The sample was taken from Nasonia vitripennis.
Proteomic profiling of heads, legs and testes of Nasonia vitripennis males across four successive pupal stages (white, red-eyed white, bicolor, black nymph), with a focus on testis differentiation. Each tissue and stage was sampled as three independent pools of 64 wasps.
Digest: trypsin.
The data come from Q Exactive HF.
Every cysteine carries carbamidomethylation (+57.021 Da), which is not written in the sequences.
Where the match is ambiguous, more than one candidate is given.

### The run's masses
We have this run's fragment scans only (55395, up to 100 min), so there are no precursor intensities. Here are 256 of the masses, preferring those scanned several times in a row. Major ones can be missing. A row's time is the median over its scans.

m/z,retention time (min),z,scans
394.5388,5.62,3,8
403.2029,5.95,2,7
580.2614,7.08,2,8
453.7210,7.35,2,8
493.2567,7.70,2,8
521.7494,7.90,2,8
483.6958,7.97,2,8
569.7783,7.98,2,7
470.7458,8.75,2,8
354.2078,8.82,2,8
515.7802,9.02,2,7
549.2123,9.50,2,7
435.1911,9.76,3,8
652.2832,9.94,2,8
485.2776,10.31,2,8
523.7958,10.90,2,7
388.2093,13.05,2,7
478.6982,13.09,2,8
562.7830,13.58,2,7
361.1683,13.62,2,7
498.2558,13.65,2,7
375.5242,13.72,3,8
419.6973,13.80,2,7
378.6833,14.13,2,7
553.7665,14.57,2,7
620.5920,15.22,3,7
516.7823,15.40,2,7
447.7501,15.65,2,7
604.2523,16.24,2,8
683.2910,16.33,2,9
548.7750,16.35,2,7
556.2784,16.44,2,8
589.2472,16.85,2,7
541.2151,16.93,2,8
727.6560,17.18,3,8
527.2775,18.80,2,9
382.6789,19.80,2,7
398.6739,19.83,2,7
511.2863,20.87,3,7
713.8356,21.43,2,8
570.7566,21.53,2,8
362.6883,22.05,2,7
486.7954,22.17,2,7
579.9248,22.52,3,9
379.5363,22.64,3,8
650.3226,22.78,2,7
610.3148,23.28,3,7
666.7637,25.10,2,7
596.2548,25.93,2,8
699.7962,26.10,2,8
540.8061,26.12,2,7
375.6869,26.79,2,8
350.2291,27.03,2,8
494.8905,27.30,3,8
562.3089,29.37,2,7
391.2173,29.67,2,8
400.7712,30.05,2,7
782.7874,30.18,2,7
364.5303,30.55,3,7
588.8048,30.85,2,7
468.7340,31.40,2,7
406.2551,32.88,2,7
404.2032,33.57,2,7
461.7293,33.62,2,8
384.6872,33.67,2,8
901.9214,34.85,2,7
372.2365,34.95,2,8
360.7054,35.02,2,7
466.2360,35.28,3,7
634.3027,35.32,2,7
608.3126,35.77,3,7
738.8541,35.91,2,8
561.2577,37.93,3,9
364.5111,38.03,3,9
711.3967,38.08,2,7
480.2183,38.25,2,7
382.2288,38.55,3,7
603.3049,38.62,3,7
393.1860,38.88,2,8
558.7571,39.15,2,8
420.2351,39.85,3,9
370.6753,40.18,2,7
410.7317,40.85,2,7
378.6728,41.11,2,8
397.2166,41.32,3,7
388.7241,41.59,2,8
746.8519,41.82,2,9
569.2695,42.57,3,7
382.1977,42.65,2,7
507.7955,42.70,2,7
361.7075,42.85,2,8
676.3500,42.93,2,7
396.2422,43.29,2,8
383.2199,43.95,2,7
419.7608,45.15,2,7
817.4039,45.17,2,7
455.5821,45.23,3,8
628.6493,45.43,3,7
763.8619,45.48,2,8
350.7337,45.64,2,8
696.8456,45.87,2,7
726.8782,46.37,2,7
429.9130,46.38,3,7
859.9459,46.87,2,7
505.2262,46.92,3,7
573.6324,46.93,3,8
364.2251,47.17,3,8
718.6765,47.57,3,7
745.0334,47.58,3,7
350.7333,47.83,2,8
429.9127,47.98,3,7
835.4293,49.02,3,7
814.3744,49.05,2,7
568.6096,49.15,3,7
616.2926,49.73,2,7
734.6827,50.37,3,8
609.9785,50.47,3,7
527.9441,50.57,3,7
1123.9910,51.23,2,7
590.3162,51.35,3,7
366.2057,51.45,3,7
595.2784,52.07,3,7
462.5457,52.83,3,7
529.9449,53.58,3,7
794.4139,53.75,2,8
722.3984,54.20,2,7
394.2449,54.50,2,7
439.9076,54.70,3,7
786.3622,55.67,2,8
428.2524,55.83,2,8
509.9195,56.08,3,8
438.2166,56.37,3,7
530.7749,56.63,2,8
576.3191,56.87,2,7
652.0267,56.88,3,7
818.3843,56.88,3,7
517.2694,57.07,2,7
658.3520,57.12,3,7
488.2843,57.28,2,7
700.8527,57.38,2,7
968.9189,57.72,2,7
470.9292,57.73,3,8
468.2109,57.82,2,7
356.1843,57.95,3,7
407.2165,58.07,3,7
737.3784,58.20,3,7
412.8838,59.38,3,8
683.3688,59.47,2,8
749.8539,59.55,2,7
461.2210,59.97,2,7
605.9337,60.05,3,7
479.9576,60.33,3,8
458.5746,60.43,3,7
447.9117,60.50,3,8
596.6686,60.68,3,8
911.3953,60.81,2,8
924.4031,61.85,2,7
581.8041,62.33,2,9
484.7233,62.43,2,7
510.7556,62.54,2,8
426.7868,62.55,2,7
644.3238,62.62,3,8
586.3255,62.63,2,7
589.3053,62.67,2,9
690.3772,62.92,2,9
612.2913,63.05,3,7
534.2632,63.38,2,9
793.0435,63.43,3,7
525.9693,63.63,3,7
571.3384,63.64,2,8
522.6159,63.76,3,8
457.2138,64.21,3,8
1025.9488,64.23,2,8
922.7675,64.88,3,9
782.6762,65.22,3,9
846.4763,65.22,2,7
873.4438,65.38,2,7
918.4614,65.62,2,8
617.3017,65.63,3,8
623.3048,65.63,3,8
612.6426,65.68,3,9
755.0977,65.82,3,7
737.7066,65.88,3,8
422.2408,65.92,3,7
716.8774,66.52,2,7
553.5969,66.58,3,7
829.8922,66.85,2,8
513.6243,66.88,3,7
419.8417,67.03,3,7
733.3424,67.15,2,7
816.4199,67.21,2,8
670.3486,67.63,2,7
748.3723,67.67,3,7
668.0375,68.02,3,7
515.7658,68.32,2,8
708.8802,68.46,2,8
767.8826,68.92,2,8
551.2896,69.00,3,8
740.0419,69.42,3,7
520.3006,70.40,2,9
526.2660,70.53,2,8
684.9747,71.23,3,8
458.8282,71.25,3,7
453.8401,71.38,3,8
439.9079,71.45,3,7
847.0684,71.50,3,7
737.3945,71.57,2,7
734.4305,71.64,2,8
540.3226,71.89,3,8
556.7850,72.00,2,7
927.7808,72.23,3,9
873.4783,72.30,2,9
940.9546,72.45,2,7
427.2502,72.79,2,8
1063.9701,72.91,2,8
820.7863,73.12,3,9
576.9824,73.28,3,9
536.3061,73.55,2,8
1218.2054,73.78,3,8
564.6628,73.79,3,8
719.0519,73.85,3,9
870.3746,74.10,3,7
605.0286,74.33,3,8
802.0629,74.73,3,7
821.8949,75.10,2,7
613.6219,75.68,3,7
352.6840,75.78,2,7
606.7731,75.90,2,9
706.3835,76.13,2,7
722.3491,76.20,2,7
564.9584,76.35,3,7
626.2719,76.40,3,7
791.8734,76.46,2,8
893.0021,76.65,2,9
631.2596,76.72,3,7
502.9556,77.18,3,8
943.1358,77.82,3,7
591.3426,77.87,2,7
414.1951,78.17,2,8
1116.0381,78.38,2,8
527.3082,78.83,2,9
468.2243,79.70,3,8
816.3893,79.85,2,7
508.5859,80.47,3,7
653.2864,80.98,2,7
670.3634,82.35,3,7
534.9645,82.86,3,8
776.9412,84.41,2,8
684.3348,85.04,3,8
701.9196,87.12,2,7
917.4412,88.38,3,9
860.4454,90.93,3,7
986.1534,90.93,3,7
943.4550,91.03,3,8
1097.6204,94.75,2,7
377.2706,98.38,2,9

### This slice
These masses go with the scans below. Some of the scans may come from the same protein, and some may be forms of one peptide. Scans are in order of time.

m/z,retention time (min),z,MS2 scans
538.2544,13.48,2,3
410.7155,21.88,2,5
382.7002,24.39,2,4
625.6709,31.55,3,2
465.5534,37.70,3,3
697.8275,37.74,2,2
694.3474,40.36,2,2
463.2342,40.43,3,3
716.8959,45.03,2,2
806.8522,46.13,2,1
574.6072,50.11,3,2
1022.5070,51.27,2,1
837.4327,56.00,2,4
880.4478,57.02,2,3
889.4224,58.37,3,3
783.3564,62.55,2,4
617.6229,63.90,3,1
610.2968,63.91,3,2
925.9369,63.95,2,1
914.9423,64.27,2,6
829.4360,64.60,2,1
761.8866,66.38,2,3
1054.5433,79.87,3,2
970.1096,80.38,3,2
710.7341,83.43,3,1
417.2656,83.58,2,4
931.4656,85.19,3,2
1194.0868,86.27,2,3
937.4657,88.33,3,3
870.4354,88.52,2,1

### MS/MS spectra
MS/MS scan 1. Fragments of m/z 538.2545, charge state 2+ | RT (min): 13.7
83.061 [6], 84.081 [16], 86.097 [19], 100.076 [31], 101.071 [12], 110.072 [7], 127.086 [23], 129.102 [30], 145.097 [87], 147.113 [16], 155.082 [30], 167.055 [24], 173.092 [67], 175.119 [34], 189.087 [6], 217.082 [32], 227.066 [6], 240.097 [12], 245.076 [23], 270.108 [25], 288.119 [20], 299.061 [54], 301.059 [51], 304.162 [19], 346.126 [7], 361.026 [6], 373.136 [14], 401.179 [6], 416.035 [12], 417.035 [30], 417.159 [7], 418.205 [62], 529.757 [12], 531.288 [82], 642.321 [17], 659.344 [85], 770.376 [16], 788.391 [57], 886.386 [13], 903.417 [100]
Annotated peaks: 175.119 [y1] | 304.162 [y2] | 418.205 [y3] | 531.288 [y4] | 659.344 [y5] | 788.391 [y6] | 903.417 [y7] | 173.092 [b2] | 288.119 [b3] | 417.159 [b4] | 401.179 [y3-17] | 642.321 [y5-17] | 770.376 [y6-18] | 886.386 [y7-17] | 155.082 [b2-18] | 270.108 [b3-18] | 145.097 [a2] | 189.087 [int TD-28] | 217.082 [int TD] | 227.066 [int DE-18] | 245.076 [int DE] | 346.126 [int TDE] | 373.136 [int DEQ] | 86.097 [Imm-L/I] | 101.071 [Imm-Q]
Possible peptides:
1) ATDEQINER (confidence 99%)
Protein: Bleomycin hydrolase (100117484, A0A7M7G134)

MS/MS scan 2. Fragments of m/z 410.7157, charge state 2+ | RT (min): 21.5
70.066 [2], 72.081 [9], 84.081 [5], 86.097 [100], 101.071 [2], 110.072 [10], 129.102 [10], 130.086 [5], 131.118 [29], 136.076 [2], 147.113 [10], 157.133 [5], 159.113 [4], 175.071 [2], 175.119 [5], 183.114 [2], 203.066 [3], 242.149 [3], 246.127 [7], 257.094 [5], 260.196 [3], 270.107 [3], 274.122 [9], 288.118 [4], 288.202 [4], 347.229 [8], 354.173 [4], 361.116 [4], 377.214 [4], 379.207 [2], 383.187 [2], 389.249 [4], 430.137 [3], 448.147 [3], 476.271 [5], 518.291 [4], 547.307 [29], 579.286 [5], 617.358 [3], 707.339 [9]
Annotated peaks: 147.113 [y1] | 260.196 [y2] | 347.229 [y3] | 476.271 [y4] | 547.307 [y5] | 707.339 [y6] | 354.173 [y6^2] | 274.122 [b2] | 129.102 [y1-18] | 130.086 [y1-17] | 246.127 [a2] | 270.107 [int AES-18] | 288.118 [int AES] | 361.116 [int CAE] | 448.147 [int CAES] | 84.081 [Imm-K-17] | 86.097 [Imm-L/I]
Possible peptides:
1) LCAESIK (confidence 99%)
Protein: Bleomycin hydrolase (100117484, A0A7M7G134)

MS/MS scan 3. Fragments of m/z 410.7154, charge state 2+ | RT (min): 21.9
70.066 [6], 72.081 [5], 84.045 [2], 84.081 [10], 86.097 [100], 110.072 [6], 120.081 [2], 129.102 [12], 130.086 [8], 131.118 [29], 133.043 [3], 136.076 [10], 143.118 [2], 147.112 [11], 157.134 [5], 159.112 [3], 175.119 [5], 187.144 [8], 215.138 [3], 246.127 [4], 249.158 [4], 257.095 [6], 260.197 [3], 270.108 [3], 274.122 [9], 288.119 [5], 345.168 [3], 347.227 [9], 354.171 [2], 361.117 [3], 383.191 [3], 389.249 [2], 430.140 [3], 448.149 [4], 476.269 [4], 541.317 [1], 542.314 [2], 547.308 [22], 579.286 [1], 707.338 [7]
The same precursor as scan 2 and at about the same time. Recurring here: scan 2's b2, y1, y2, y3, y4, y5, y6 and y6^2.
Annotated peaks: 147.112 [y1] | 260.197 [y2] | 347.227 [y3] | 476.269 [y4] | 547.308 [y5] | 707.338 [y6] | 354.171 [y6^2] | 274.122 [b2] | 129.102 [y1-18] | 130.086 [y1-17] | 345.168 [y6-18^2] | 246.127 [a2] | 270.108 [int AES-18] | 288.119 [int AES] | 361.117 [int CAE] | 448.149 [int CAES] | 84.045 [Imm-E-18] | 84.081 [Imm-K-17] | 86.097 [Imm-L/I] | 133.043 [Imm-C(cam)]
Possible peptides:
1) LCAESIK (confidence 99%)
Protein: Bleomycin hydrolase (100117484, A0A7M7G134)

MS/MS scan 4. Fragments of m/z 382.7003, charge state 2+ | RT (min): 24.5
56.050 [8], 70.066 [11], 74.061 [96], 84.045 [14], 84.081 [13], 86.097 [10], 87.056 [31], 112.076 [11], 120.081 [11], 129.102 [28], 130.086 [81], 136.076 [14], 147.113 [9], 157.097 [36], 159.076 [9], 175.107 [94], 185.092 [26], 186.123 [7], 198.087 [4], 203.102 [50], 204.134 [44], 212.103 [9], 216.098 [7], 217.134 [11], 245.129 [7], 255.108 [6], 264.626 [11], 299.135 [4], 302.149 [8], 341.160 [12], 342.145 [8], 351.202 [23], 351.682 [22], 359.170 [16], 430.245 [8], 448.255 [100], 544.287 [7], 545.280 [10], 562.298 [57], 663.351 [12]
Annotated peaks: 147.113 [y1] | 204.134 [y2] | 351.202 [y3] | 448.255 [y4] | 562.298 [y5] | 663.351 [y6] | 203.102 [b2] | 129.102 [y1-18] | 130.086 [y1-17] | 186.123 [y2-18] | 430.245 [y4-18] | 185.092 [b2-18] | 299.135 [b3-18] | 74.061 [a1] | 175.107 [a2] | 198.087 [int TN-18] | 212.103 [int NP] | 216.098 [int TN] | 217.134 [int PF-28] | 245.129 [int PF] | 302.149 [int PFG] | 359.170 [int NPF] | 70.066 [Imm-P] | 84.081 [Imm-K-17] | 87.056 [Imm-N] | 120.081 [Imm-F]
Possible peptides:
1) TTNPFGK (confidence 99%)
Protein: Bleomycin hydrolase (100117484, A0A7M7G134)

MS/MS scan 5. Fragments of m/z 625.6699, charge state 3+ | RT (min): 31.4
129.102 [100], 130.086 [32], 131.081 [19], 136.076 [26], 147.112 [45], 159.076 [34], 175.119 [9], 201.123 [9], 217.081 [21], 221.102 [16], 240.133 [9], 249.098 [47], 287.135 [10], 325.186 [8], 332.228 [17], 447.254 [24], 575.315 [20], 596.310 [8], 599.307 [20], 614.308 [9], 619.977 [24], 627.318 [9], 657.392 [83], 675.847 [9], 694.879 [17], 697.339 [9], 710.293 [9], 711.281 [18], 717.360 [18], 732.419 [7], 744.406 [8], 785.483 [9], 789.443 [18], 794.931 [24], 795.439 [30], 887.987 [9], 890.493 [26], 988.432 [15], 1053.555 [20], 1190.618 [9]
Annotated peaks: 147.112 [y1] | 332.228 [y3] | 447.254 [y4] | 732.419 [y7] | 789.443 [y8] | 890.493 [y9] | 1053.555 [y10] | 1190.618 [y11] | 694.879 [y13^2] | 744.406 [y14^2] | 794.931 [y15^2] | 159.076 [b2] | 287.135 [b3] | 129.102 [y1-18] | 130.086 [y1-17] | 614.308 [b12-17^2] | 131.081 [a2] | 201.123 [int TV] | 136.076 [Imm-Y] | 795.439 [y15^2 iso1]
Possible peptides:
1) TGQTVVVHYTGTLAN[Deamidated]GKK (confidence 99%)
Protein: peptidylprolyl isomerase (100119136, A0A7M7HDK8)

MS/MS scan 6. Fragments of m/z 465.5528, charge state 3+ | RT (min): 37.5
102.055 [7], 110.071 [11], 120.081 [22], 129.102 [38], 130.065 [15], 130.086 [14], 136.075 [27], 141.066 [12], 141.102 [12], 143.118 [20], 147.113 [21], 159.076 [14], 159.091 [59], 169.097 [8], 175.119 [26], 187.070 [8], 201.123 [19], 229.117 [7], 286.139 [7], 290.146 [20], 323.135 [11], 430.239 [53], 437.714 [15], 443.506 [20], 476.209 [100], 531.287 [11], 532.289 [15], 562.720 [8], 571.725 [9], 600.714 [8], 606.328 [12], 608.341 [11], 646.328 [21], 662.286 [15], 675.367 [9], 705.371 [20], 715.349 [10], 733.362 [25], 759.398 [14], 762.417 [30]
Annotated peaks: 175.119 [y1] | 290.146 [y2] | 476.209 [y4] | 662.286 [y5] | 532.289 [b4] | 646.328 [b5] | 733.362 [b6] | 323.135 [y5-17^2] | 715.349 [b6-18] | 705.371 [a6] | 159.076 [int GE-28] | 187.070 [int GE] | 201.123 [int VE-28] | 229.117 [int VE] | 102.055 [Imm-E] | 120.081 [Imm-F] | 159.091 [Imm-W]
Possible peptides:
1) FRVENSWGEDR (confidence 99%)
Protein: Bleomycin hydrolase (100117484, A0A7M7G134)

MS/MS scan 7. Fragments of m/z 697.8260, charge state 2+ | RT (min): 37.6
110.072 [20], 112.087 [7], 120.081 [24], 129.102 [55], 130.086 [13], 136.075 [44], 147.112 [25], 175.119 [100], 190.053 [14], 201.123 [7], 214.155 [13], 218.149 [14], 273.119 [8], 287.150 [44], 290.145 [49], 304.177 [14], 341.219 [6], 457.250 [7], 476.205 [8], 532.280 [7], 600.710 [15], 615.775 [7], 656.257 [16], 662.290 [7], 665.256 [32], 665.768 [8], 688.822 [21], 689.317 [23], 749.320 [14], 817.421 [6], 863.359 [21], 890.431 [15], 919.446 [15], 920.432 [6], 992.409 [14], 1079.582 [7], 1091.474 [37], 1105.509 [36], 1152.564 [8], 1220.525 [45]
Same neutral mass as scan 6, at another charge and at about the same time. Shared peaks include that scan's b4, y1, y2, y4 and y5.
Annotated peaks: 175.119 [y1] | 290.145 [y2] | 476.205 [y4] | 662.290 [y5] | 749.320 [y6] | 863.359 [y7] | 992.409 [y8] | 1091.474 [y9] | 304.177 [b2] | 532.280 [b4] | 919.446 [b7] | 1105.509 [b9] | 1220.525 [b10] | 273.119 [y2-17] | 615.775 [y10-17^2] | 287.150 [b2-17] | 688.822 [parent-18^2] | 689.317 [parent-17^2] | 112.087 [Imm-R-17] | 120.081 [Imm-F]
Possible peptides:
1) FRVENSWGEDR (confidence 99%)
Protein: Bleomycin hydrolase (100117484, A0A7M7G134)

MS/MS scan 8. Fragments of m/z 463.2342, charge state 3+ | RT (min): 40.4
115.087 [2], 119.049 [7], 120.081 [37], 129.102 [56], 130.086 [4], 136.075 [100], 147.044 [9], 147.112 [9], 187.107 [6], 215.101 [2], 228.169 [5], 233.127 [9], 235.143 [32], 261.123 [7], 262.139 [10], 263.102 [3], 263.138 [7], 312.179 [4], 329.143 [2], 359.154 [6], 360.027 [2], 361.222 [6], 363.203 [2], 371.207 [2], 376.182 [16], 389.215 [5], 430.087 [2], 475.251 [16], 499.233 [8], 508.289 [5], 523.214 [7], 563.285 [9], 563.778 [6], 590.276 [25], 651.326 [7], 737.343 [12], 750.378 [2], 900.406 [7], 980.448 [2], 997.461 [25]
Annotated peaks: 147.112 [y1] | 262.139 [y2] | 376.182 [y3] | 475.251 [y4] | 590.276 [y5] | 737.343 [y6] | 900.406 [y7] | 997.461 [y8] | 499.233 [y8^2] | 563.285 [y9^2] | 263.138 [b2] | 563.778 [b9^2] | 129.102 [y1-18] | 130.086 [y1-17] | 359.154 [y3-17] | 235.143 [a2] | 187.107 [int DV-28] | 215.101 [int DV] | 228.169 [int VK] | 233.127 [int PY-28] | 261.123 [int PY] | 263.102 [int FD] | 329.143 [int DVN] | 389.215 [int KPY] | 523.214 [int PYFD] | 120.081 [Imm-F] | 136.075 [Imm-Y]
Possible peptides:
1) YVKPYFDVNDK (confidence 99%)
Protein: Bleomycin hydrolase (100117484, A0A7M7G134)

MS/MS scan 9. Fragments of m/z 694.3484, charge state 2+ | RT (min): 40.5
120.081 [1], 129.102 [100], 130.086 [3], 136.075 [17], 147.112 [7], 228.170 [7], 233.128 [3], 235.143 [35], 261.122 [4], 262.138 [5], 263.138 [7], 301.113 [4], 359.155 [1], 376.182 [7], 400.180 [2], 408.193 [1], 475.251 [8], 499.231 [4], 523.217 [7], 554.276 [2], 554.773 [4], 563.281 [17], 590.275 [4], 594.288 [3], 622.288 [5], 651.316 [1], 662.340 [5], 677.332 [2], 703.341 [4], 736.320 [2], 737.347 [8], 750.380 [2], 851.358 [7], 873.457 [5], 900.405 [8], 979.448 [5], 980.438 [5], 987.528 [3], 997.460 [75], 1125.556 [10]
The same neutral mass as scan 8, at another charge and at about the same time. The peaks in common include that scan's y3, y4, y5, y6, y7, y8, y8^2 and y9^2.
Annotated peaks: 147.112 [y1] | 262.138 [y2] | 376.182 [y3] | 475.251 [y4] | 590.275 [y5] | 737.347 [y6] | 900.405 [y7] | 997.460 [y8] | 499.231 [y8^2] | 1125.556 [y9] | 563.281 [y9^2] | 263.138 [b2] | 129.102 [y1-18] | 130.086 [y1-17] | 359.155 [y3-17] | 979.448 [y8-18] | 980.438 [y8-17] | 554.276 [y9-18^2] | 554.773 [b9-18^2] | 235.143 [a2] | 228.170 [int VK] | 233.128 [int PY-28] | 261.122 [int PY] | 408.193 [int PYF] | 523.217 [int PYFD] | 622.288 [int PYFDV] | 120.081 [Imm-F] | 136.075 [Imm-Y]
Possible peptides:
1) YVKPYFDVNDK (confidence 99%)
Protein: Bleomycin hydrolase (100117484, A0A7M7G134)
Looks chimeric with: DGQVIGIGAGQQSR, 2+, precursor 693.36. Ions: 301.113 [b3] | 400.180 [b4] | 703.341 [y7] | 873.457 [y9]

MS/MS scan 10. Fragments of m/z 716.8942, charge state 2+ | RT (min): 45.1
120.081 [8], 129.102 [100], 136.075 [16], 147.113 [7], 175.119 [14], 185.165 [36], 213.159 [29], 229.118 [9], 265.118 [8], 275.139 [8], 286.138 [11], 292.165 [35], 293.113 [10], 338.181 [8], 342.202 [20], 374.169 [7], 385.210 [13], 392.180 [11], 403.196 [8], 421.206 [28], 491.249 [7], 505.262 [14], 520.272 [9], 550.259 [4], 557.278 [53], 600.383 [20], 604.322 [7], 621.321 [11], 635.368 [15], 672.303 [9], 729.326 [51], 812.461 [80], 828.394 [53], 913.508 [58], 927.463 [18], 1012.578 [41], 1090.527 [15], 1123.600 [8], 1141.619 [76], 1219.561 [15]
Annotated peaks: 175.119 [y1] | 600.383 [y5] | 812.461 [y7] | 913.508 [y8] | 1012.578 [y9] | 1141.619 [y10] | 635.368 [y11^2] | 292.165 [b2] | 421.206 [b3] | 520.272 [b4] | 621.321 [b5] | 1123.600 [y10-18] | 275.139 [b2-17] | 403.196 [b3-18] | 229.118 [int EV] | 136.075 [Imm-Y]
Possible peptides:
1) YKEVTPDIQALR (confidence 99%)
Protein: Cytochrome c oxidase subunit 4 (100117406, A0A7M7QN29)
Looks chimeric with: LVEYVVGDGPNNR, 2+, precursor 716.36. Ions: 213.159 [b2] | 342.202 [b3] | 505.262 [b4] | 557.278 [y5] | 672.303 [y6] | 729.326 [y7] | 828.394 [y8] | 927.463 [y9] | 1090.527 [y10] | 1219.561 [y11]

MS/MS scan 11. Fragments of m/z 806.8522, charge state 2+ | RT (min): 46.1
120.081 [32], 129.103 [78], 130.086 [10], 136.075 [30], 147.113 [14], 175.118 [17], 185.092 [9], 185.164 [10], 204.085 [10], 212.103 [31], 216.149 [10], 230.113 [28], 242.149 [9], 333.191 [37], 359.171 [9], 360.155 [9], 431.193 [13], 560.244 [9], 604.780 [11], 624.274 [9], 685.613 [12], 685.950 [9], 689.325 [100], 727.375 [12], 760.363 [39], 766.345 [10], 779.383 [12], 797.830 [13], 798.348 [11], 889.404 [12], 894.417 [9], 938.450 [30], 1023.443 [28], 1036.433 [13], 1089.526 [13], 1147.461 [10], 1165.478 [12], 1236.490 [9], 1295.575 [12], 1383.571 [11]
Annotated peaks: 147.113 [y1] | 333.191 [y2] | 689.325 [y6] | 760.363 [y7] | 889.404 [y8] | 1036.433 [y9] | 1383.571 [y12] | 230.113 [b2] | 1165.478 [b11] | 129.103 [y1-18] | 130.086 [y1-17] | 212.103 [b2-18] | 359.171 [b3-18] | 360.155 [b3-17] | 431.193 [b4-17] | 1147.461 [b11-18] | 798.348 [parent-17^2] | 185.092 [int PS] | 120.081 [Imm-F]
Possible peptides:
1) QTFAEM[Oxidation]EAPSGDWK (confidence 99%)
Protein: Cytochrome c oxidase subunit 4 (100117406, A0A7M7QN29)

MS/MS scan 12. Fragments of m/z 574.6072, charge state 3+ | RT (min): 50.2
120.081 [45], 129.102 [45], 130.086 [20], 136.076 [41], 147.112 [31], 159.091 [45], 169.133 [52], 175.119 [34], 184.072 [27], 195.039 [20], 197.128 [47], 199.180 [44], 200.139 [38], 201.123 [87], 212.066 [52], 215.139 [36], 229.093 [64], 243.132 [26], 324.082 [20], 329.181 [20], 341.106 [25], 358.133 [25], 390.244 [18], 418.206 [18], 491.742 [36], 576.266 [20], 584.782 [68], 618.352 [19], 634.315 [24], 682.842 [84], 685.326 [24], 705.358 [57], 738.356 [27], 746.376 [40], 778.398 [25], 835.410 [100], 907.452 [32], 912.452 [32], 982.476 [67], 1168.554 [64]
Annotated peaks: 175.119 [y1] | 390.244 [y3] | 618.352 [y5] | 835.410 [y7] | 418.206 [y7^2] | 982.476 [y8] | 491.742 [y8^2] | 1168.554 [y9] | 584.782 [y9^2] | 634.315 [y10^2] | 682.842 [y11^2] | 229.093 [b2] | 358.133 [b3] | 576.266 [y9-17^2] | 738.356 [y12-18^2] | 212.066 [b2-17] | 341.106 [b3-17] | 169.133 [int PV-28] | 197.128 [int PV] | 120.081 [Imm-F] | 159.091 [Imm-W]
Possible peptides:
1) NNEPVWFGCEVSKR (confidence 99%)
Protein: Bleomycin hydrolase (100117484, A0A7M7G134)

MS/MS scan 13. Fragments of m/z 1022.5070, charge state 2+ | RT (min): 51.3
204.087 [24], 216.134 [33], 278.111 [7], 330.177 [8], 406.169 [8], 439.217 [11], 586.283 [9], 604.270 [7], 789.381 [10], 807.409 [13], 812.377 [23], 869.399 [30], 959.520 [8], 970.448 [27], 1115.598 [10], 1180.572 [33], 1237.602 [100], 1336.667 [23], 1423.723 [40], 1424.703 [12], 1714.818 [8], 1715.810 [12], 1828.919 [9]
Annotated peaks: 439.217 [y3] | 586.283 [y4] | 812.377 [y6] | 869.399 [y7] | 970.448 [y8] | 1180.572 [y10] | 1237.602 [y11] | 1336.667 [y12] | 1423.723 [y13] | 1714.818 [y15] | 216.134 [b2] | 330.177 [b3] | 807.409 [b7] | 604.270 [b5-17] | 789.381 [b7-18] | 278.111 [int NY] | 406.169 [int NYQ] | 1715.810 [y15 iso1]
Possible peptides:
1) SKNYQSVGPITGPEFYEK (confidence 99%)
Protein: Bleomycin hydrolase (100117484, A0A7M7G134)

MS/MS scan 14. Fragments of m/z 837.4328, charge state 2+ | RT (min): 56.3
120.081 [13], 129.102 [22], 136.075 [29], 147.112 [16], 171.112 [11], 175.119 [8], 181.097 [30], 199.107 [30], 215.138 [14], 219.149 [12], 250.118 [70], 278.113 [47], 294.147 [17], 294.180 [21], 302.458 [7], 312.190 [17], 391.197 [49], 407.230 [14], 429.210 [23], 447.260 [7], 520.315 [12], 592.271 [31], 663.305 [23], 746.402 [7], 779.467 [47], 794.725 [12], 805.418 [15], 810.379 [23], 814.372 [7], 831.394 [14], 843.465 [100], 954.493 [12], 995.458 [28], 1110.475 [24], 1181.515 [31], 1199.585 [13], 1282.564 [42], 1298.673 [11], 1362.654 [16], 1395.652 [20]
Annotated peaks: 147.112 [y1] | 294.147 [y2] | 407.230 [y3] | 520.315 [y4] | 746.402 [y6] | 843.465 [y7] | 1199.585 [y10] | 1362.654 [y11] | 199.107 [b2] | 312.190 [b3] | 831.394 [b7] | 129.102 [y1-18] | 779.467 [y7-64] | 954.493 [y8-17] | 1298.673 [y11-64] | 181.097 [b2-18] | 294.180 [b3-18] | 814.372 [b7-17] | 171.112 [a2] | 391.197 [int IYN] | 136.075 [Imm-Y]
Possible peptides:
1) PTIYNNQPPELLM[Oxidation]K (confidence 99%)
Protein: Bleomycin hydrolase (100117484, A0A7M7G134)

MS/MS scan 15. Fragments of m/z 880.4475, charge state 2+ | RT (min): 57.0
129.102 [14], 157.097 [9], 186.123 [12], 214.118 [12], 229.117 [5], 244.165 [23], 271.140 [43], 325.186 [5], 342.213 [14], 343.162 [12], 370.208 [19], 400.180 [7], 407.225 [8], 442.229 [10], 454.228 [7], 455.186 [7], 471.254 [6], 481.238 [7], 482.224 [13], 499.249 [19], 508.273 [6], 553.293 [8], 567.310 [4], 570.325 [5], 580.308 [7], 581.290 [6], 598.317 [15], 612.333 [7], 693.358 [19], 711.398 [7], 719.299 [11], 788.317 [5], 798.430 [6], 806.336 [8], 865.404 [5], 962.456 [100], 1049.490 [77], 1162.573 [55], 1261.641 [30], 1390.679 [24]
Annotated peaks: 244.165 [y2] | 407.225 [y3] | 508.273 [y4] | 693.358 [y6] | 865.404 [y8] | 962.456 [y9] | 1049.490 [y10] | 1162.573 [y11] | 1261.641 [y12] | 1390.679 [y13] | 157.097 [b2] | 271.140 [b3] | 370.208 [b4] | 499.249 [b5] | 598.317 [b6] | 711.398 [b7] | 798.430 [b8] | 481.238 [b5-18] | 482.224 [b5-17] | 580.308 [b6-18] | 581.290 [b6-17] | 129.102 [a2] | 342.213 [a4] | 471.254 [a5] | 570.325 [a6] | 186.123 [int VN-28] | 214.118 [int VN] | 229.117 [int VE] | 343.162 [int NVE] | 442.229 [int VNVE] | 455.186 [int PGDGQ]
Possible peptides:
1) GVNVEVLSPGDGQTYPK (confidence 99%)
Protein: peptidylprolyl isomerase (100119136, A0A7M7HDK8)

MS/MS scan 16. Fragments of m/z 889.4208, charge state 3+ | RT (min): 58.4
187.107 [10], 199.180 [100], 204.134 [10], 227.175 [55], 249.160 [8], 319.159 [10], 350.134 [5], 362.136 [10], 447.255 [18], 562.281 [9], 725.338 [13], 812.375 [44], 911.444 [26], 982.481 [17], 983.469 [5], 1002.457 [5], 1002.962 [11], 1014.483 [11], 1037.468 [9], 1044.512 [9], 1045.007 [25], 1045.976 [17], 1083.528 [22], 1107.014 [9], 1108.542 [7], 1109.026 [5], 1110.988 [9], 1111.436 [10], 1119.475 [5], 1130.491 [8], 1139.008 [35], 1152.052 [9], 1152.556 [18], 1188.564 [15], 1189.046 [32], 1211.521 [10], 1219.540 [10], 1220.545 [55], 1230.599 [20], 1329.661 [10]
Annotated peaks: 204.134 [y2] | 319.159 [y3] | 562.281 [y5] | 725.338 [y6] | 812.375 [y7] | 911.444 [y8] | 982.481 [y9] | 1083.528 [y10] | 1230.599 [y11] | 1329.661 [y12] | 1002.457 [y18^2] | 1045.976 [y19^2] | 1139.008 [y21^2] | 1220.545 [y22^2] | 227.175 [b2] | 447.255 [b4] | 187.107 [y2-17] | 1037.468 [y19-17^2] | 1107.014 [y21-64^2] | 1130.491 [y21-17^2] | 199.180 [a2] | 350.134 [int YGE] | 1002.962 [y18^2 iso1]
Possible peptides:
1) LLYGESSMTHAM[Oxidation]VFTAVSYDKDGK (confidence 50%)
2) LLYGESSM[Oxidation]THAMVFTAVSYDKDGK (confidence 50%)
The fragments leave the site open.
Protein: Bleomycin hydrolase (100117484, A0A7M7G134)

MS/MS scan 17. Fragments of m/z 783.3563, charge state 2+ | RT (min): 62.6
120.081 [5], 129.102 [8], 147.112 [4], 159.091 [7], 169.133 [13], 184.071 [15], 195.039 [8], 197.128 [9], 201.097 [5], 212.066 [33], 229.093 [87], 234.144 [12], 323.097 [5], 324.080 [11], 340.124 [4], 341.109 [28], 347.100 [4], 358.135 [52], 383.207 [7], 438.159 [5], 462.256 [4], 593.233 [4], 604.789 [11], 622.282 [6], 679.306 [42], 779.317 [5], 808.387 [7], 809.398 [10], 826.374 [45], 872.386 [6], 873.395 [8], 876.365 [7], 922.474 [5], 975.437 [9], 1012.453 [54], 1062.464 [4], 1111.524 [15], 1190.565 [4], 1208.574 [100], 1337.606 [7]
Compared with scan 12, this peptide measures about 156.10 Da lighter. Shared peaks include that scan's b2 and b3. Shifted by that mass: that scan's y3 to 234.144 (y2 here), y5 to 462.256 (y4 here), y7 to 679.306 (y6 here), y8 to 826.374 (y7 here), y9 to 1012.453 (y8 here).
Annotated peaks: 147.112 [y1] | 234.144 [y2] | 462.256 [y4] | 622.282 [y5] | 679.306 [y6] | 826.374 [y7] | 1012.453 [y8] | 1111.524 [y9] | 1208.574 [y10] | 604.789 [y10^2] | 1337.606 [y11] | 229.093 [b2] | 358.135 [b3] | 129.102 [y1-18] | 1190.565 [y10-18] | 212.066 [b2-17] | 340.124 [b3-18] | 341.109 [b3-17] | 438.159 [b4-17] | 201.097 [a2] | 169.133 [int PV-28] | 197.128 [int PV] | 347.100 [int GCE] | 383.207 [int PVW] | 120.081 [Imm-F] | 159.091 [Imm-W]
Possible peptides:
1) NNEPVWFGCEVSK (confidence 99%)
Protein: Bleomycin hydrolase (100117484, A0A7M7G134)

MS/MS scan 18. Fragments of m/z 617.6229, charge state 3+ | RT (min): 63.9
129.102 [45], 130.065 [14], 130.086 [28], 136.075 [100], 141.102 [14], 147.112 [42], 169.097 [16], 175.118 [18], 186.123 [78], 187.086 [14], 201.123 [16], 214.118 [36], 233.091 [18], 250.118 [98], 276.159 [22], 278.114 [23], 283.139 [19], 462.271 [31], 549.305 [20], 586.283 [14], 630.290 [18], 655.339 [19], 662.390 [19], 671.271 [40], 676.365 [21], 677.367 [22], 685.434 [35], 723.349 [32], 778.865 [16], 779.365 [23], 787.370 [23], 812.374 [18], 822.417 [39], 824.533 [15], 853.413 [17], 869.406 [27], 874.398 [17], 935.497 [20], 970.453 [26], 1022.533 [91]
Annotated peaks: no assignments
Possible peptides: no reliable match

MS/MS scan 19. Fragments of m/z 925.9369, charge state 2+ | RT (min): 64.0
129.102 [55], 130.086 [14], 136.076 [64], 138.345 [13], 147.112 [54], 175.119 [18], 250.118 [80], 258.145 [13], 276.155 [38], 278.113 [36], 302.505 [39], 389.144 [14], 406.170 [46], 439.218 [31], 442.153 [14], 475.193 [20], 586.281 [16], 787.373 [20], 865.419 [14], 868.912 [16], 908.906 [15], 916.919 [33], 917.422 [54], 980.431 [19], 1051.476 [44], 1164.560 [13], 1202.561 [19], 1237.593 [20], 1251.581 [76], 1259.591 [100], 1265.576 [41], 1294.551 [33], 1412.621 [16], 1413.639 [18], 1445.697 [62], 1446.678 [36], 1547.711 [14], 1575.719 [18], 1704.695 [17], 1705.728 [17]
Annotated peaks: 147.112 [y1] | 276.155 [y2] | 439.218 [y3] | 586.281 [y4] | 1202.561 [y10] | 1259.591 [y11] | 1445.697 [y13] | 787.373 [y14^2] | 868.912 [y15^2] | 278.113 [b2] | 406.170 [b3] | 1265.576 [b12] | 1412.621 [b13] | 1575.719 [b14] | 129.102 [y1-18] | 130.086 [y1-17] | 258.145 [y2-18] | 389.144 [b3-17] | 475.193 [b4-18] | 250.118 [a2] | 1547.711 [a14] | 916.919 [parent-18^2] | 917.422 [parent-17^2] | 136.076 [Imm-Y]
Possible peptides:
1) NYQSVGPITGPEFYEK plus a sodium ion in place of a proton (+21.982 Da), site not determined (confidence 90%)
Protein: Bleomycin hydrolase (100117484, A0A7M7G134)

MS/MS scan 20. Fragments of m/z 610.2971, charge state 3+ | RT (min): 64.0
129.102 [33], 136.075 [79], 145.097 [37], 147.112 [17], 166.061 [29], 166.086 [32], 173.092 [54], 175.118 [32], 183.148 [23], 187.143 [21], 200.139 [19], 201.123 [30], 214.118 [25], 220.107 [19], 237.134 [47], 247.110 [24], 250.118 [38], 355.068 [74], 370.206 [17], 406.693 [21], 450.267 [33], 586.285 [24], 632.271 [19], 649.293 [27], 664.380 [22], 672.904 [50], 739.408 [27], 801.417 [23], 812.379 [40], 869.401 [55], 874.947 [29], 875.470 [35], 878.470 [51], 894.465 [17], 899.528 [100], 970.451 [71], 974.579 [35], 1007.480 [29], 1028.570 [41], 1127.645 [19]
Compared with scan 13, this peptide measures about 215.13 Da lighter. The peaks in common include scan 13's y4, y6, y7 and y8.
Annotated peaks: 147.112 [y1] | 586.285 [y4] | 812.379 [y6] | 406.693 [y6^2] | 869.401 [y7] | 970.451 [y8] | 649.293 [b6] | 129.102 [y1-18] | 632.271 [b6-17] | 250.118 [a2] | 136.075 [Imm-Y]
Possible peptides:
1) NYQSVGPITGPEFYEK (confidence 90%)
Protein: Bleomycin hydrolase (100117484, A0A7M7G134)

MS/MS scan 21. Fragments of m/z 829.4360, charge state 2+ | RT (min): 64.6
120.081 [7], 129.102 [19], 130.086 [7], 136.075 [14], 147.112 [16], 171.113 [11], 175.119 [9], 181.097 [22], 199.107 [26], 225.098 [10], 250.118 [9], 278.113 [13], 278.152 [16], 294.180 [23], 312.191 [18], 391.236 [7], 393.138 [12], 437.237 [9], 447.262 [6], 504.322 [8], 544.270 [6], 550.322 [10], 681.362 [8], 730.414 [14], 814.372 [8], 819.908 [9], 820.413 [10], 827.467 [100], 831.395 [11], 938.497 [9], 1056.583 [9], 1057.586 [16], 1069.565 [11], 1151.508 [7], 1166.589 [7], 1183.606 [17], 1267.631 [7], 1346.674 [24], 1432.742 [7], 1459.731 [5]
Against scan 14, the neutral mass is about 15.99 Da lighter. Shared peaks include scan 14's b2, b3, b7 and y1. Moved by the same mass: that scan's y2 to 278.152, y3 to 391.236, y4 to 504.322, y6 to 730.414, y7 to 827.467.
Annotated peaks: 147.112 [y1] | 278.152 [y2] | 391.236 [y3] | 504.322 [y4] | 730.414 [y6] | 827.467 [y7] | 1069.565 [y9] | 1183.606 [y10] | 1346.674 [y11] | 199.107 [b2] | 312.191 [b3] | 831.395 [b7] | 1267.631 [b11] | 129.102 [y1-18] | 130.086 [y1-17] | 938.497 [y8-17] | 1166.589 [y10-17] | 181.097 [b2-18] | 294.180 [b3-18] | 814.372 [b7-17] | 171.113 [a2] | 250.118 [int YN-28] | 278.113 [int YN] | 437.237 [int PPEL] | 550.322 [int PPELL] | 681.362 [int PPELLM] | 136.075 [Imm-Y]
Possible peptides:
1) PTIYNNQPPELLMK (confidence 99%)
Protein: Bleomycin hydrolase (100117484, A0A7M7G134)

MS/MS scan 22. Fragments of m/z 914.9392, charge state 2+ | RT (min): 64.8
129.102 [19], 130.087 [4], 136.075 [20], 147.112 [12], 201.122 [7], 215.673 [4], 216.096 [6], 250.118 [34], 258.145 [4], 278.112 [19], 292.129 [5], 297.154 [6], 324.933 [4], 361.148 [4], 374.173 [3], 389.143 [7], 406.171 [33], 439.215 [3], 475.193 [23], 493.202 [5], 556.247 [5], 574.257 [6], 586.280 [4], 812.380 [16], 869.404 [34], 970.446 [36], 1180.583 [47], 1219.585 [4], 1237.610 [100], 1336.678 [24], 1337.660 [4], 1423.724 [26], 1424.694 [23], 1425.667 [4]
Same neutral mass as scan 20, at another charge. The peaks in common include that scan's y1, y4, y6, y7 and y8.
Annotated peaks: 147.112 [y1] | 439.215 [y3] | 586.280 [y4] | 812.380 [y6] | 869.404 [y7] | 970.446 [y8] | 1180.583 [y10] | 1237.610 [y11] | 1336.678 [y12] | 278.112 [b2] | 406.171 [b3] | 493.202 [b4] | 129.102 [y1-18] | 130.087 [y1-17] | 258.145 [y2-18] | 1219.585 [y11-18] | 389.143 [b3-17] | 475.193 [b4-18] | 574.257 [b5-18] | 250.118 [a2] | 216.096 [int QS] | 292.129 [int YQ] | 136.075 [Imm-Y]
Possible peptides:
1) NYQSVGPITGPEFYEK (confidence 99%)
Protein: Bleomycin hydrolase (100117484, A0A7M7G134)

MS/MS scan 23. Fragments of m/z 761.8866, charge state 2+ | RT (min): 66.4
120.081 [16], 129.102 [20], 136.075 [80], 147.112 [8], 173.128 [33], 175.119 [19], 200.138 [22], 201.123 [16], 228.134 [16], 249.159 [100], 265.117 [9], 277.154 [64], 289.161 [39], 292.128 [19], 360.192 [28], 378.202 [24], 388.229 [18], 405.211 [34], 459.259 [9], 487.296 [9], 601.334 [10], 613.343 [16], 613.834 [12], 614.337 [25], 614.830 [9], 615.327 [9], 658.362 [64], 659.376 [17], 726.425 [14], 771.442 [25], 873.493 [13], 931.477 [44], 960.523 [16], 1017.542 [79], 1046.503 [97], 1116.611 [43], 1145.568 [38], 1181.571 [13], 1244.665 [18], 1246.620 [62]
Annotated peaks: 175.119 [y1] | 289.161 [y3] | 388.229 [y4] | 487.296 [y5] | 601.334 [y6] | 658.362 [y7] | 771.442 [y8] | 931.477 [y9] | 1046.503 [y10] | 1145.568 [y11] | 1246.620 [y12] | 277.154 [b2] | 378.202 [b3] | 360.192 [b3-18] | 459.259 [b4-18] | 249.159 [a2] | 173.128 [int TV-28] | 201.123 [int TV] | 265.117 [int YT] | 136.075 [Imm-Y]
Possible peptides:
1) IYTVDCLGNVVGGR (confidence 99%)
Protein: Bleomycin hydrolase (100117484, A0A7M7G134)

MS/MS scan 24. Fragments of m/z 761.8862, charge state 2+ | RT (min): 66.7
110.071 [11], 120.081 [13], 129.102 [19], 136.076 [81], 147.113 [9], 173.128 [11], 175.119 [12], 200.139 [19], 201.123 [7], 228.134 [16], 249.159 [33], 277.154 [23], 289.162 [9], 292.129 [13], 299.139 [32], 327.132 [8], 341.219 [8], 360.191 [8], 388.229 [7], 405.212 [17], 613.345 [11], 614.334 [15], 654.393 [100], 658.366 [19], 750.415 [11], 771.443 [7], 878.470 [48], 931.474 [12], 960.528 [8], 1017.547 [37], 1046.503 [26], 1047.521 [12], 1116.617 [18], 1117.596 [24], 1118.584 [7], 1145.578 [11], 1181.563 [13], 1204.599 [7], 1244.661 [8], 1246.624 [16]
The same precursor as scan 23 and at about the same time. Shared peaks include scan 23's y3, y4, y7, y8, y9, y10, y11 and y12.
Annotated peaks: 175.119 [y1] | 289.162 [y3] | 388.229 [y4] | 658.366 [y7] | 771.443 [y8] | 931.474 [y9] | 1046.503 [y10] | 1145.578 [y11] | 1246.624 [y12] | 277.154 [b2] | 360.191 [b3-18] | 249.159 [a2] | 136.076 [Imm-Y]
Possible peptides:
1) IYTVDCLGNVVGGR (confidence 99%)
Protein: Bleomycin hydrolase (100117484, A0A7M7G134)

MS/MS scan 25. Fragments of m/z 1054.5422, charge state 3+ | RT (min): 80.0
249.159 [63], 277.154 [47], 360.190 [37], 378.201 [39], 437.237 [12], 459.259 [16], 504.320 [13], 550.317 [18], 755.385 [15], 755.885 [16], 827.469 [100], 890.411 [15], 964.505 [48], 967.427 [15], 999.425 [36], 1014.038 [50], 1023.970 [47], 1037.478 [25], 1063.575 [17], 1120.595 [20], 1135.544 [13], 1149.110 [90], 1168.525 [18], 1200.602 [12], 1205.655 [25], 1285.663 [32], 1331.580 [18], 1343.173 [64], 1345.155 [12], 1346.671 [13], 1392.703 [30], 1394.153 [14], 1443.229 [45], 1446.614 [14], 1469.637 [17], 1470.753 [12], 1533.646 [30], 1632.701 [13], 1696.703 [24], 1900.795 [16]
Against scan 21, this peptide measures about 1503.75 Da heavier. Shared peaks include that scan's y4, y7 and y11.
Annotated peaks: 504.320 [y4] | 827.469 [y7] | 1346.671 [y11] | 964.505 [y17^2] | 1014.038 [y18^2] | 1063.575 [y19^2] | 1120.595 [y20^2] | 1149.110 [y21^2] | 1205.655 [y22^2] | 1285.663 [y23^2] | 1343.173 [y24^2] | 1392.703 [y25^2] | 1443.229 [y26^2] | 277.154 [b2] | 378.201 [b3] | 1135.544 [b10] | 360.190 [b3-18] | 459.259 [b4-18] | 249.159 [a2] | 437.237 [int PPEL]
Possible peptides:
1) IYTVDCLGNVVGGRPTIYNNQPPELLMK (confidence 90%)
Protein: Bleomycin hydrolase (100117484, A0A7M7G134)

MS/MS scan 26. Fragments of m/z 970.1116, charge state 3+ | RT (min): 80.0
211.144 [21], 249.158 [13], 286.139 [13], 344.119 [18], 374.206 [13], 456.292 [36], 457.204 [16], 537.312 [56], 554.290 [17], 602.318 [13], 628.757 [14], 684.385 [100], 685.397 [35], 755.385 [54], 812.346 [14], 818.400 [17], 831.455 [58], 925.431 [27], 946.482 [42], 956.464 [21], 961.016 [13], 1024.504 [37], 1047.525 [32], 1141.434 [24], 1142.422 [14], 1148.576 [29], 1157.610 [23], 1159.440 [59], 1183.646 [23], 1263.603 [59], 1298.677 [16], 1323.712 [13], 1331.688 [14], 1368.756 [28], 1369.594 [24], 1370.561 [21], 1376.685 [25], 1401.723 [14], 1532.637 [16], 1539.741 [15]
Annotated peaks: 456.292 [y4] | 684.385 [y6] | 831.455 [y7] | 946.482 [y8] | 1047.525 [y9] | 1148.576 [y10] | 1263.603 [y11] | 1376.685 [y12] | 1539.741 [y13] | 1159.440 [b10] | 628.757 [b11^2] | 1369.594 [b12] | 1532.637 [b13] | 818.400 [y14-17^2] | 1141.434 [b10-18] | 1142.422 [b10-17] | 211.144 [int PI] | 374.206 [int PIY] | 602.318 [int PIYID]
Possible peptides:
1) EVVCHGM[Oxidation]NSEPIYIDTTDFPMPAIR (confidence 90%)
Protein: Cytochrome c oxidase subunit 4 (100117406, A0A7M7QN29)

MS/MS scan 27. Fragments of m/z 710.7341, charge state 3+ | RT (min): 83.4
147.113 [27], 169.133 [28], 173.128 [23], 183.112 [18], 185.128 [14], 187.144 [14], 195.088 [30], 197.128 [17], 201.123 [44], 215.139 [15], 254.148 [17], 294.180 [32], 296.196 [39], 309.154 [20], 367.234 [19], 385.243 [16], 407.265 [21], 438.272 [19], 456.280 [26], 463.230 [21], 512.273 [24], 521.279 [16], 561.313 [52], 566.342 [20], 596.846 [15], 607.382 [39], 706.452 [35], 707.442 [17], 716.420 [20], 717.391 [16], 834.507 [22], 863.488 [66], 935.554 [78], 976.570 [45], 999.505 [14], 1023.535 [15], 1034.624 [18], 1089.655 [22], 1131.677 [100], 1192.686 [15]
Annotated peaks: 147.113 [y1] | 187.144 [y3^2] | 716.420 [y6] | 863.488 [y7] | 976.570 [y8] | 1089.655 [y9] | 195.088 [b2] | 561.313 [b6] | 521.279 [b11^2] | 1023.535 [b11-18] | 512.273 [b11-18^2] | 254.148 [int PGV] | 309.154 [int PPN] | 367.234 [int PGVI]
Possible peptides:
1) GHPGVIPPNATLIFDVELLK (confidence 90%)
Protein: peptidylprolyl isomerase (100119136, A0A7M7HDK8)
Looks chimeric with: VTIAAIDNNSPVTQVSIIFK, 3+, precursor 710.73. Ions: 201.123 [b2] | 294.180 [y2] | 385.243 [b4] | 407.265 [y3] | 456.280 [b5] | 607.382 [y5] | 706.452 [y6] | 834.507 [y7] | 935.554 [y8] | 999.505 [b10] | 1034.624 [y9] | 1131.677 [y10]

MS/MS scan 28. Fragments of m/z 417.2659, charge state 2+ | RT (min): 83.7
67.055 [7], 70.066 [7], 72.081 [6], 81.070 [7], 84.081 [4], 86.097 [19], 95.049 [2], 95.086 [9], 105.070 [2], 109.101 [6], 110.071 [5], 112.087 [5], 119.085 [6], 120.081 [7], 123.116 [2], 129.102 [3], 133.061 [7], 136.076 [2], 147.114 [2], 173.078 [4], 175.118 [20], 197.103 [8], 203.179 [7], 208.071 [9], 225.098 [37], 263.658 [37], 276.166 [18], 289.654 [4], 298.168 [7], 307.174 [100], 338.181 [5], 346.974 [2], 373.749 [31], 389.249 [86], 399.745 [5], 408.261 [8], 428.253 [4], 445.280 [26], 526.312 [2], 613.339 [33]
Annotated peaks: no assignments
Possible peptides: no reliable match

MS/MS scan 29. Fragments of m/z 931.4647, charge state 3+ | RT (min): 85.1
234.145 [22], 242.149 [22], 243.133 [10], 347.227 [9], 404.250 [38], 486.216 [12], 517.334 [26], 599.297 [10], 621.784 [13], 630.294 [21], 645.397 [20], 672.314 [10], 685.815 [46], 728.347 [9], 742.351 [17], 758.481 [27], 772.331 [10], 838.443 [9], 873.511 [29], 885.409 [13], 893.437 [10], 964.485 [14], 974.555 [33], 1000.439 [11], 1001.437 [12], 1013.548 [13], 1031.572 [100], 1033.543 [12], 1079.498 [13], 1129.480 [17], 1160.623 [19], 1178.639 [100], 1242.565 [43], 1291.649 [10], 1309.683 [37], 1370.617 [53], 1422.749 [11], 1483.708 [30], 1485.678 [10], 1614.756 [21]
Annotated peaks: 234.145 [y2] | 347.227 [y3] | 404.250 [y4] | 517.334 [y5] | 645.397 [y6] | 758.481 [y7] | 873.511 [y8] | 974.555 [y9] | 1031.572 [y10] | 1178.639 [y11] | 1309.683 [y12] | 1422.749 [y13] | 242.149 [b3] | 486.216 [b5] | 599.297 [b6] | 728.347 [b7] | 964.485 [b9] | 1079.498 [b10] | 1242.565 [b11] | 621.784 [b11^2] | 1370.617 [b12] | 685.815 [b12^2] | 1483.708 [b13] | 742.351 [b13^2] | 1614.756 [b14] | 1013.548 [y10-18] | 1160.623 [y11-18] | 1291.649 [y12-18] | 243.133 [int IE]
Possible peptides:
1) AGIEDIEVHDYQLMFGTDIQLGLSK (confidence 99%)
Protein: Bleomycin hydrolase (100117484, A0A7M7G134)

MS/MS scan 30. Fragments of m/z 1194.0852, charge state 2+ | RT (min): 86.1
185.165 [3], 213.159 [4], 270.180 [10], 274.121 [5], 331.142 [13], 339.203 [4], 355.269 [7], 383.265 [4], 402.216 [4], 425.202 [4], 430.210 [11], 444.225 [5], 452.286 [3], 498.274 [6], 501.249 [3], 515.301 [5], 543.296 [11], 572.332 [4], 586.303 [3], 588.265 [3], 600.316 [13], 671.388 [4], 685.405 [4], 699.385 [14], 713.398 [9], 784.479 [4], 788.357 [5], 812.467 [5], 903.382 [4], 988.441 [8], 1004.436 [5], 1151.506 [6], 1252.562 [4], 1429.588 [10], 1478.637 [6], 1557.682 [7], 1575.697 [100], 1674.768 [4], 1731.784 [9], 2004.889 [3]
Annotated peaks: 425.202 [y3] | 588.265 [y4] | 903.382 [y6] | 1004.436 [y7] | 1151.506 [y8] | 1252.562 [y9] | 1478.637 [y11] | 1575.697 [y12] | 788.357 [y12^2] | 1674.768 [y13] | 1731.784 [y14] | 2004.889 [y16] | 213.159 [b2] | 270.180 [b3] | 383.265 [b4] | 543.296 [b5] | 713.398 [b7] | 812.467 [b8] | 1557.682 [y12-18] | 185.165 [a2] | 355.269 [a4] | 515.301 [a5] | 685.405 [a7] | 784.479 [a8] | 274.121 [int IC] | 331.142 [int GIC] | 430.210 [int VGIC] | 444.225 [int GICL]
Possible peptides:
1) IVGICLGVPPETFTWEYYDK (confidence 99%)
Protein: Bleomycin hydrolase (100117484, A0A7M7G134)

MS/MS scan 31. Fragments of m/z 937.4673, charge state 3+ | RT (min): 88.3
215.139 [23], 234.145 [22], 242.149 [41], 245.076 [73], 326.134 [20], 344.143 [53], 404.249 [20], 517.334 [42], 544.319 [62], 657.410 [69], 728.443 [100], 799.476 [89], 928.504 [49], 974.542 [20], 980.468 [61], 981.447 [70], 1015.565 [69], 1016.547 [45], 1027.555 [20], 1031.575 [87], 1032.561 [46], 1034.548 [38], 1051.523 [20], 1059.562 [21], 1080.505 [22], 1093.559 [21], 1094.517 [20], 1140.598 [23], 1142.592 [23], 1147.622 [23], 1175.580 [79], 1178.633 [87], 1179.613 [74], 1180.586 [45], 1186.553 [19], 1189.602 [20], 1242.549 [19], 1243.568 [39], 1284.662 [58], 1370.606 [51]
Annotated peaks: 234.145 [y2] | 404.249 [y4] | 517.334 [y5] | 974.542 [y9] | 1031.575 [y10] | 1178.633 [y11] | 242.149 [b3] | 1242.549 [b11] | 1370.606 [b12]
Possible peptides:
1) AGIEDIEVHDYQLM[Oxidation]FGTDIQLGLSK as its M+2 isotope (confidence 90%)
Protein: Bleomycin hydrolase (100117484, A0A7M7G134)

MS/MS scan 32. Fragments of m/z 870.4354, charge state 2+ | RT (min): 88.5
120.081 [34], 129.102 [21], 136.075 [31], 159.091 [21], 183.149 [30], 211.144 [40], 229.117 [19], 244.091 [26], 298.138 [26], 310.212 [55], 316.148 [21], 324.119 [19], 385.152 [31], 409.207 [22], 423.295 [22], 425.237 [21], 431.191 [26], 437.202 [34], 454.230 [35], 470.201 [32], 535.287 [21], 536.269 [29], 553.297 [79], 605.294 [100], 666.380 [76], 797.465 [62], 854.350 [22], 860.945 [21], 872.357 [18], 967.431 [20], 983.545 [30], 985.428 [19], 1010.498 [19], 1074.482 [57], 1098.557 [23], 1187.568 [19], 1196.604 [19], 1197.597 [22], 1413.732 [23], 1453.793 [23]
Annotated peaks: 605.294 [y6] | 1074.482 [y10] | 1187.568 [y11] | 244.091 [b2] | 454.230 [b4] | 553.297 [b5] | 666.380 [b6] | 324.119 [b3-17] | 437.202 [b4-17] | 535.287 [b5-18] | 536.269 [b5-17] | 183.149 [int PI-28] | 211.144 [int PI] | 310.212 [int PIV] | 423.295 [int PIVL] | 425.237 [int DPIV] | 470.201 [int PAWD] | 159.091 [Imm-W]
Possible peptides:
1) QDPIVLPAWDPM[Oxidation]GTLA (confidence 90%)
Protein: Bleomycin hydrolase (100117484, A0A7M7G134)

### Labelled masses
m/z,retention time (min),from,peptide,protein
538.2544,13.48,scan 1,ATDEQINER,Bleomycin hydrolase (A0A7M7G134)
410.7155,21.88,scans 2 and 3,LCAESIK,Bleomycin hydrolase (A0A7M7G134)
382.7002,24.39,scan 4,TTNPFGK,Bleomycin hydrolase (A0A7M7G134)
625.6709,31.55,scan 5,TGQTVVVHYTGTLAN[Deamidated]GKK,peptidylprolyl isomerase (A0A7M7HDK8)
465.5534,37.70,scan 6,FRVENSWGEDR,Bleomycin hydrolase (A0A7M7G134)
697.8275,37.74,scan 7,FRVENSWGEDR,Bleomycin hydrolase (A0A7M7G134)
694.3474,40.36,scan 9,YVKPYFDVNDK,Bleomycin hydrolase (A0A7M7G134)
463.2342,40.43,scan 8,YVKPYFDVNDK,Bleomycin hydrolase (A0A7M7G134)
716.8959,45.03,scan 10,YKEVTPDIQALR,Cytochrome c oxidase subunit 4 (A0A7M7QN29)
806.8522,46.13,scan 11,QTFAEM[Oxidation]EAPSGDWK,Cytochrome c oxidase subunit 4 (A0A7M7QN29)
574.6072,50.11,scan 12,NNEPVWFGCEVSKR,Bleomycin hydrolase (A0A7M7G134)
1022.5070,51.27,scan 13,SKNYQSVGPITGPEFYEK,Bleomycin hydrolase (A0A7M7G134)
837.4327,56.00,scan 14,PTIYNNQPPELLM[Oxidation]K,Bleomycin hydrolase (A0A7M7G134)
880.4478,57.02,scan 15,GVNVEVLSPGDGQTYPK,peptidylprolyl isomerase (A0A7M7HDK8)
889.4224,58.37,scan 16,LLYGESSMTHAM[Oxidation]VFTAVSYDKDGK (site uncertain),Bleomycin hydrolase (A0A7M7G134)
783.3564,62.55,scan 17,NNEPVWFGCEVSK,Bleomycin hydrolase (A0A7M7G134)
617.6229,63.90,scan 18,no label,-
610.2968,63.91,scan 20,NYQSVGPITGPEFYEK,Bleomycin hydrolase (A0A7M7G134)
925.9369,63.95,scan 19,"NYQSVGPITGPEFYEK, carrying a sodium ion in place of a proton (+21.982 Da) at an undetermined site",Bleomycin hydrolase (A0A7M7G134)
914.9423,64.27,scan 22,NYQSVGPITGPEFYEK,Bleomycin hydrolase (A0A7M7G134)
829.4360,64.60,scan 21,PTIYNNQPPELLMK,Bleomycin hydrolase (A0A7M7G134)
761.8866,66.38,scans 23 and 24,IYTVDCLGNVVGGR,Bleomycin hydrolase (A0A7M7G134)
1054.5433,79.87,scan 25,IYTVDCLGNVVGGRPTIYNNQPPELLMK,Bleomycin hydrolase (A0A7M7G134)
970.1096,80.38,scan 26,EVVCHGM[Oxidation]NSEPIYIDTTDFPMPAIR,Cytochrome c oxidase subunit 4 (A0A7M7QN29)
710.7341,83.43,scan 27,GHPGVIPPNATLIFDVELLK,peptidylprolyl isomerase (A0A7M7HDK8)
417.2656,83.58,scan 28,no label,-
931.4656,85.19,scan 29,AGIEDIEVHDYQLMFGTDIQLGLSK,Bleomycin hydrolase (A0A7M7G134)
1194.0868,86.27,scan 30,IVGICLGVPPETFTWEYYDK,Bleomycin hydrolase (A0A7M7G134)
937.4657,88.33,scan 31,AGIEDIEVHDYQLM[Oxidation]FGTDIQLGLSK as its M+2 isotope,Bleomycin hydrolase (A0A7M7G134)
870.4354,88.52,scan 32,QDPIVLPAWDPM[Oxidation]GTLA,Bleomycin hydrolase (A0A7M7G134)

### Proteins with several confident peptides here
- Scans 1, 2, 3, 4, 6, 7, 8, 9, 12, 13, 14, 16, 17, 19, 20, 21, 22, 23, 24, 25, 29, 30, 31 and 32: 16 peptides of Bleomycin hydrolase (100117484, A0A7M7G134). These scans cover residues 202-210, 221-269, 278-333, 338-362, 366-389, 393-403 and 440-455 of its 456 residues.
- Scans 5, 15 and 27: 3 peptides of peptidylprolyl isomerase (100119136, A0A7M7HDK8). These scans cover residues 2-36 and 87-106 of its 108 residues.
- Scans 10, 11 and 26: 3 peptides of Cytochrome c oxidase subunit 4 (100117406, A0A7M7QN29). These scans cover residues 33-69 and 94-107 of its 167 residues.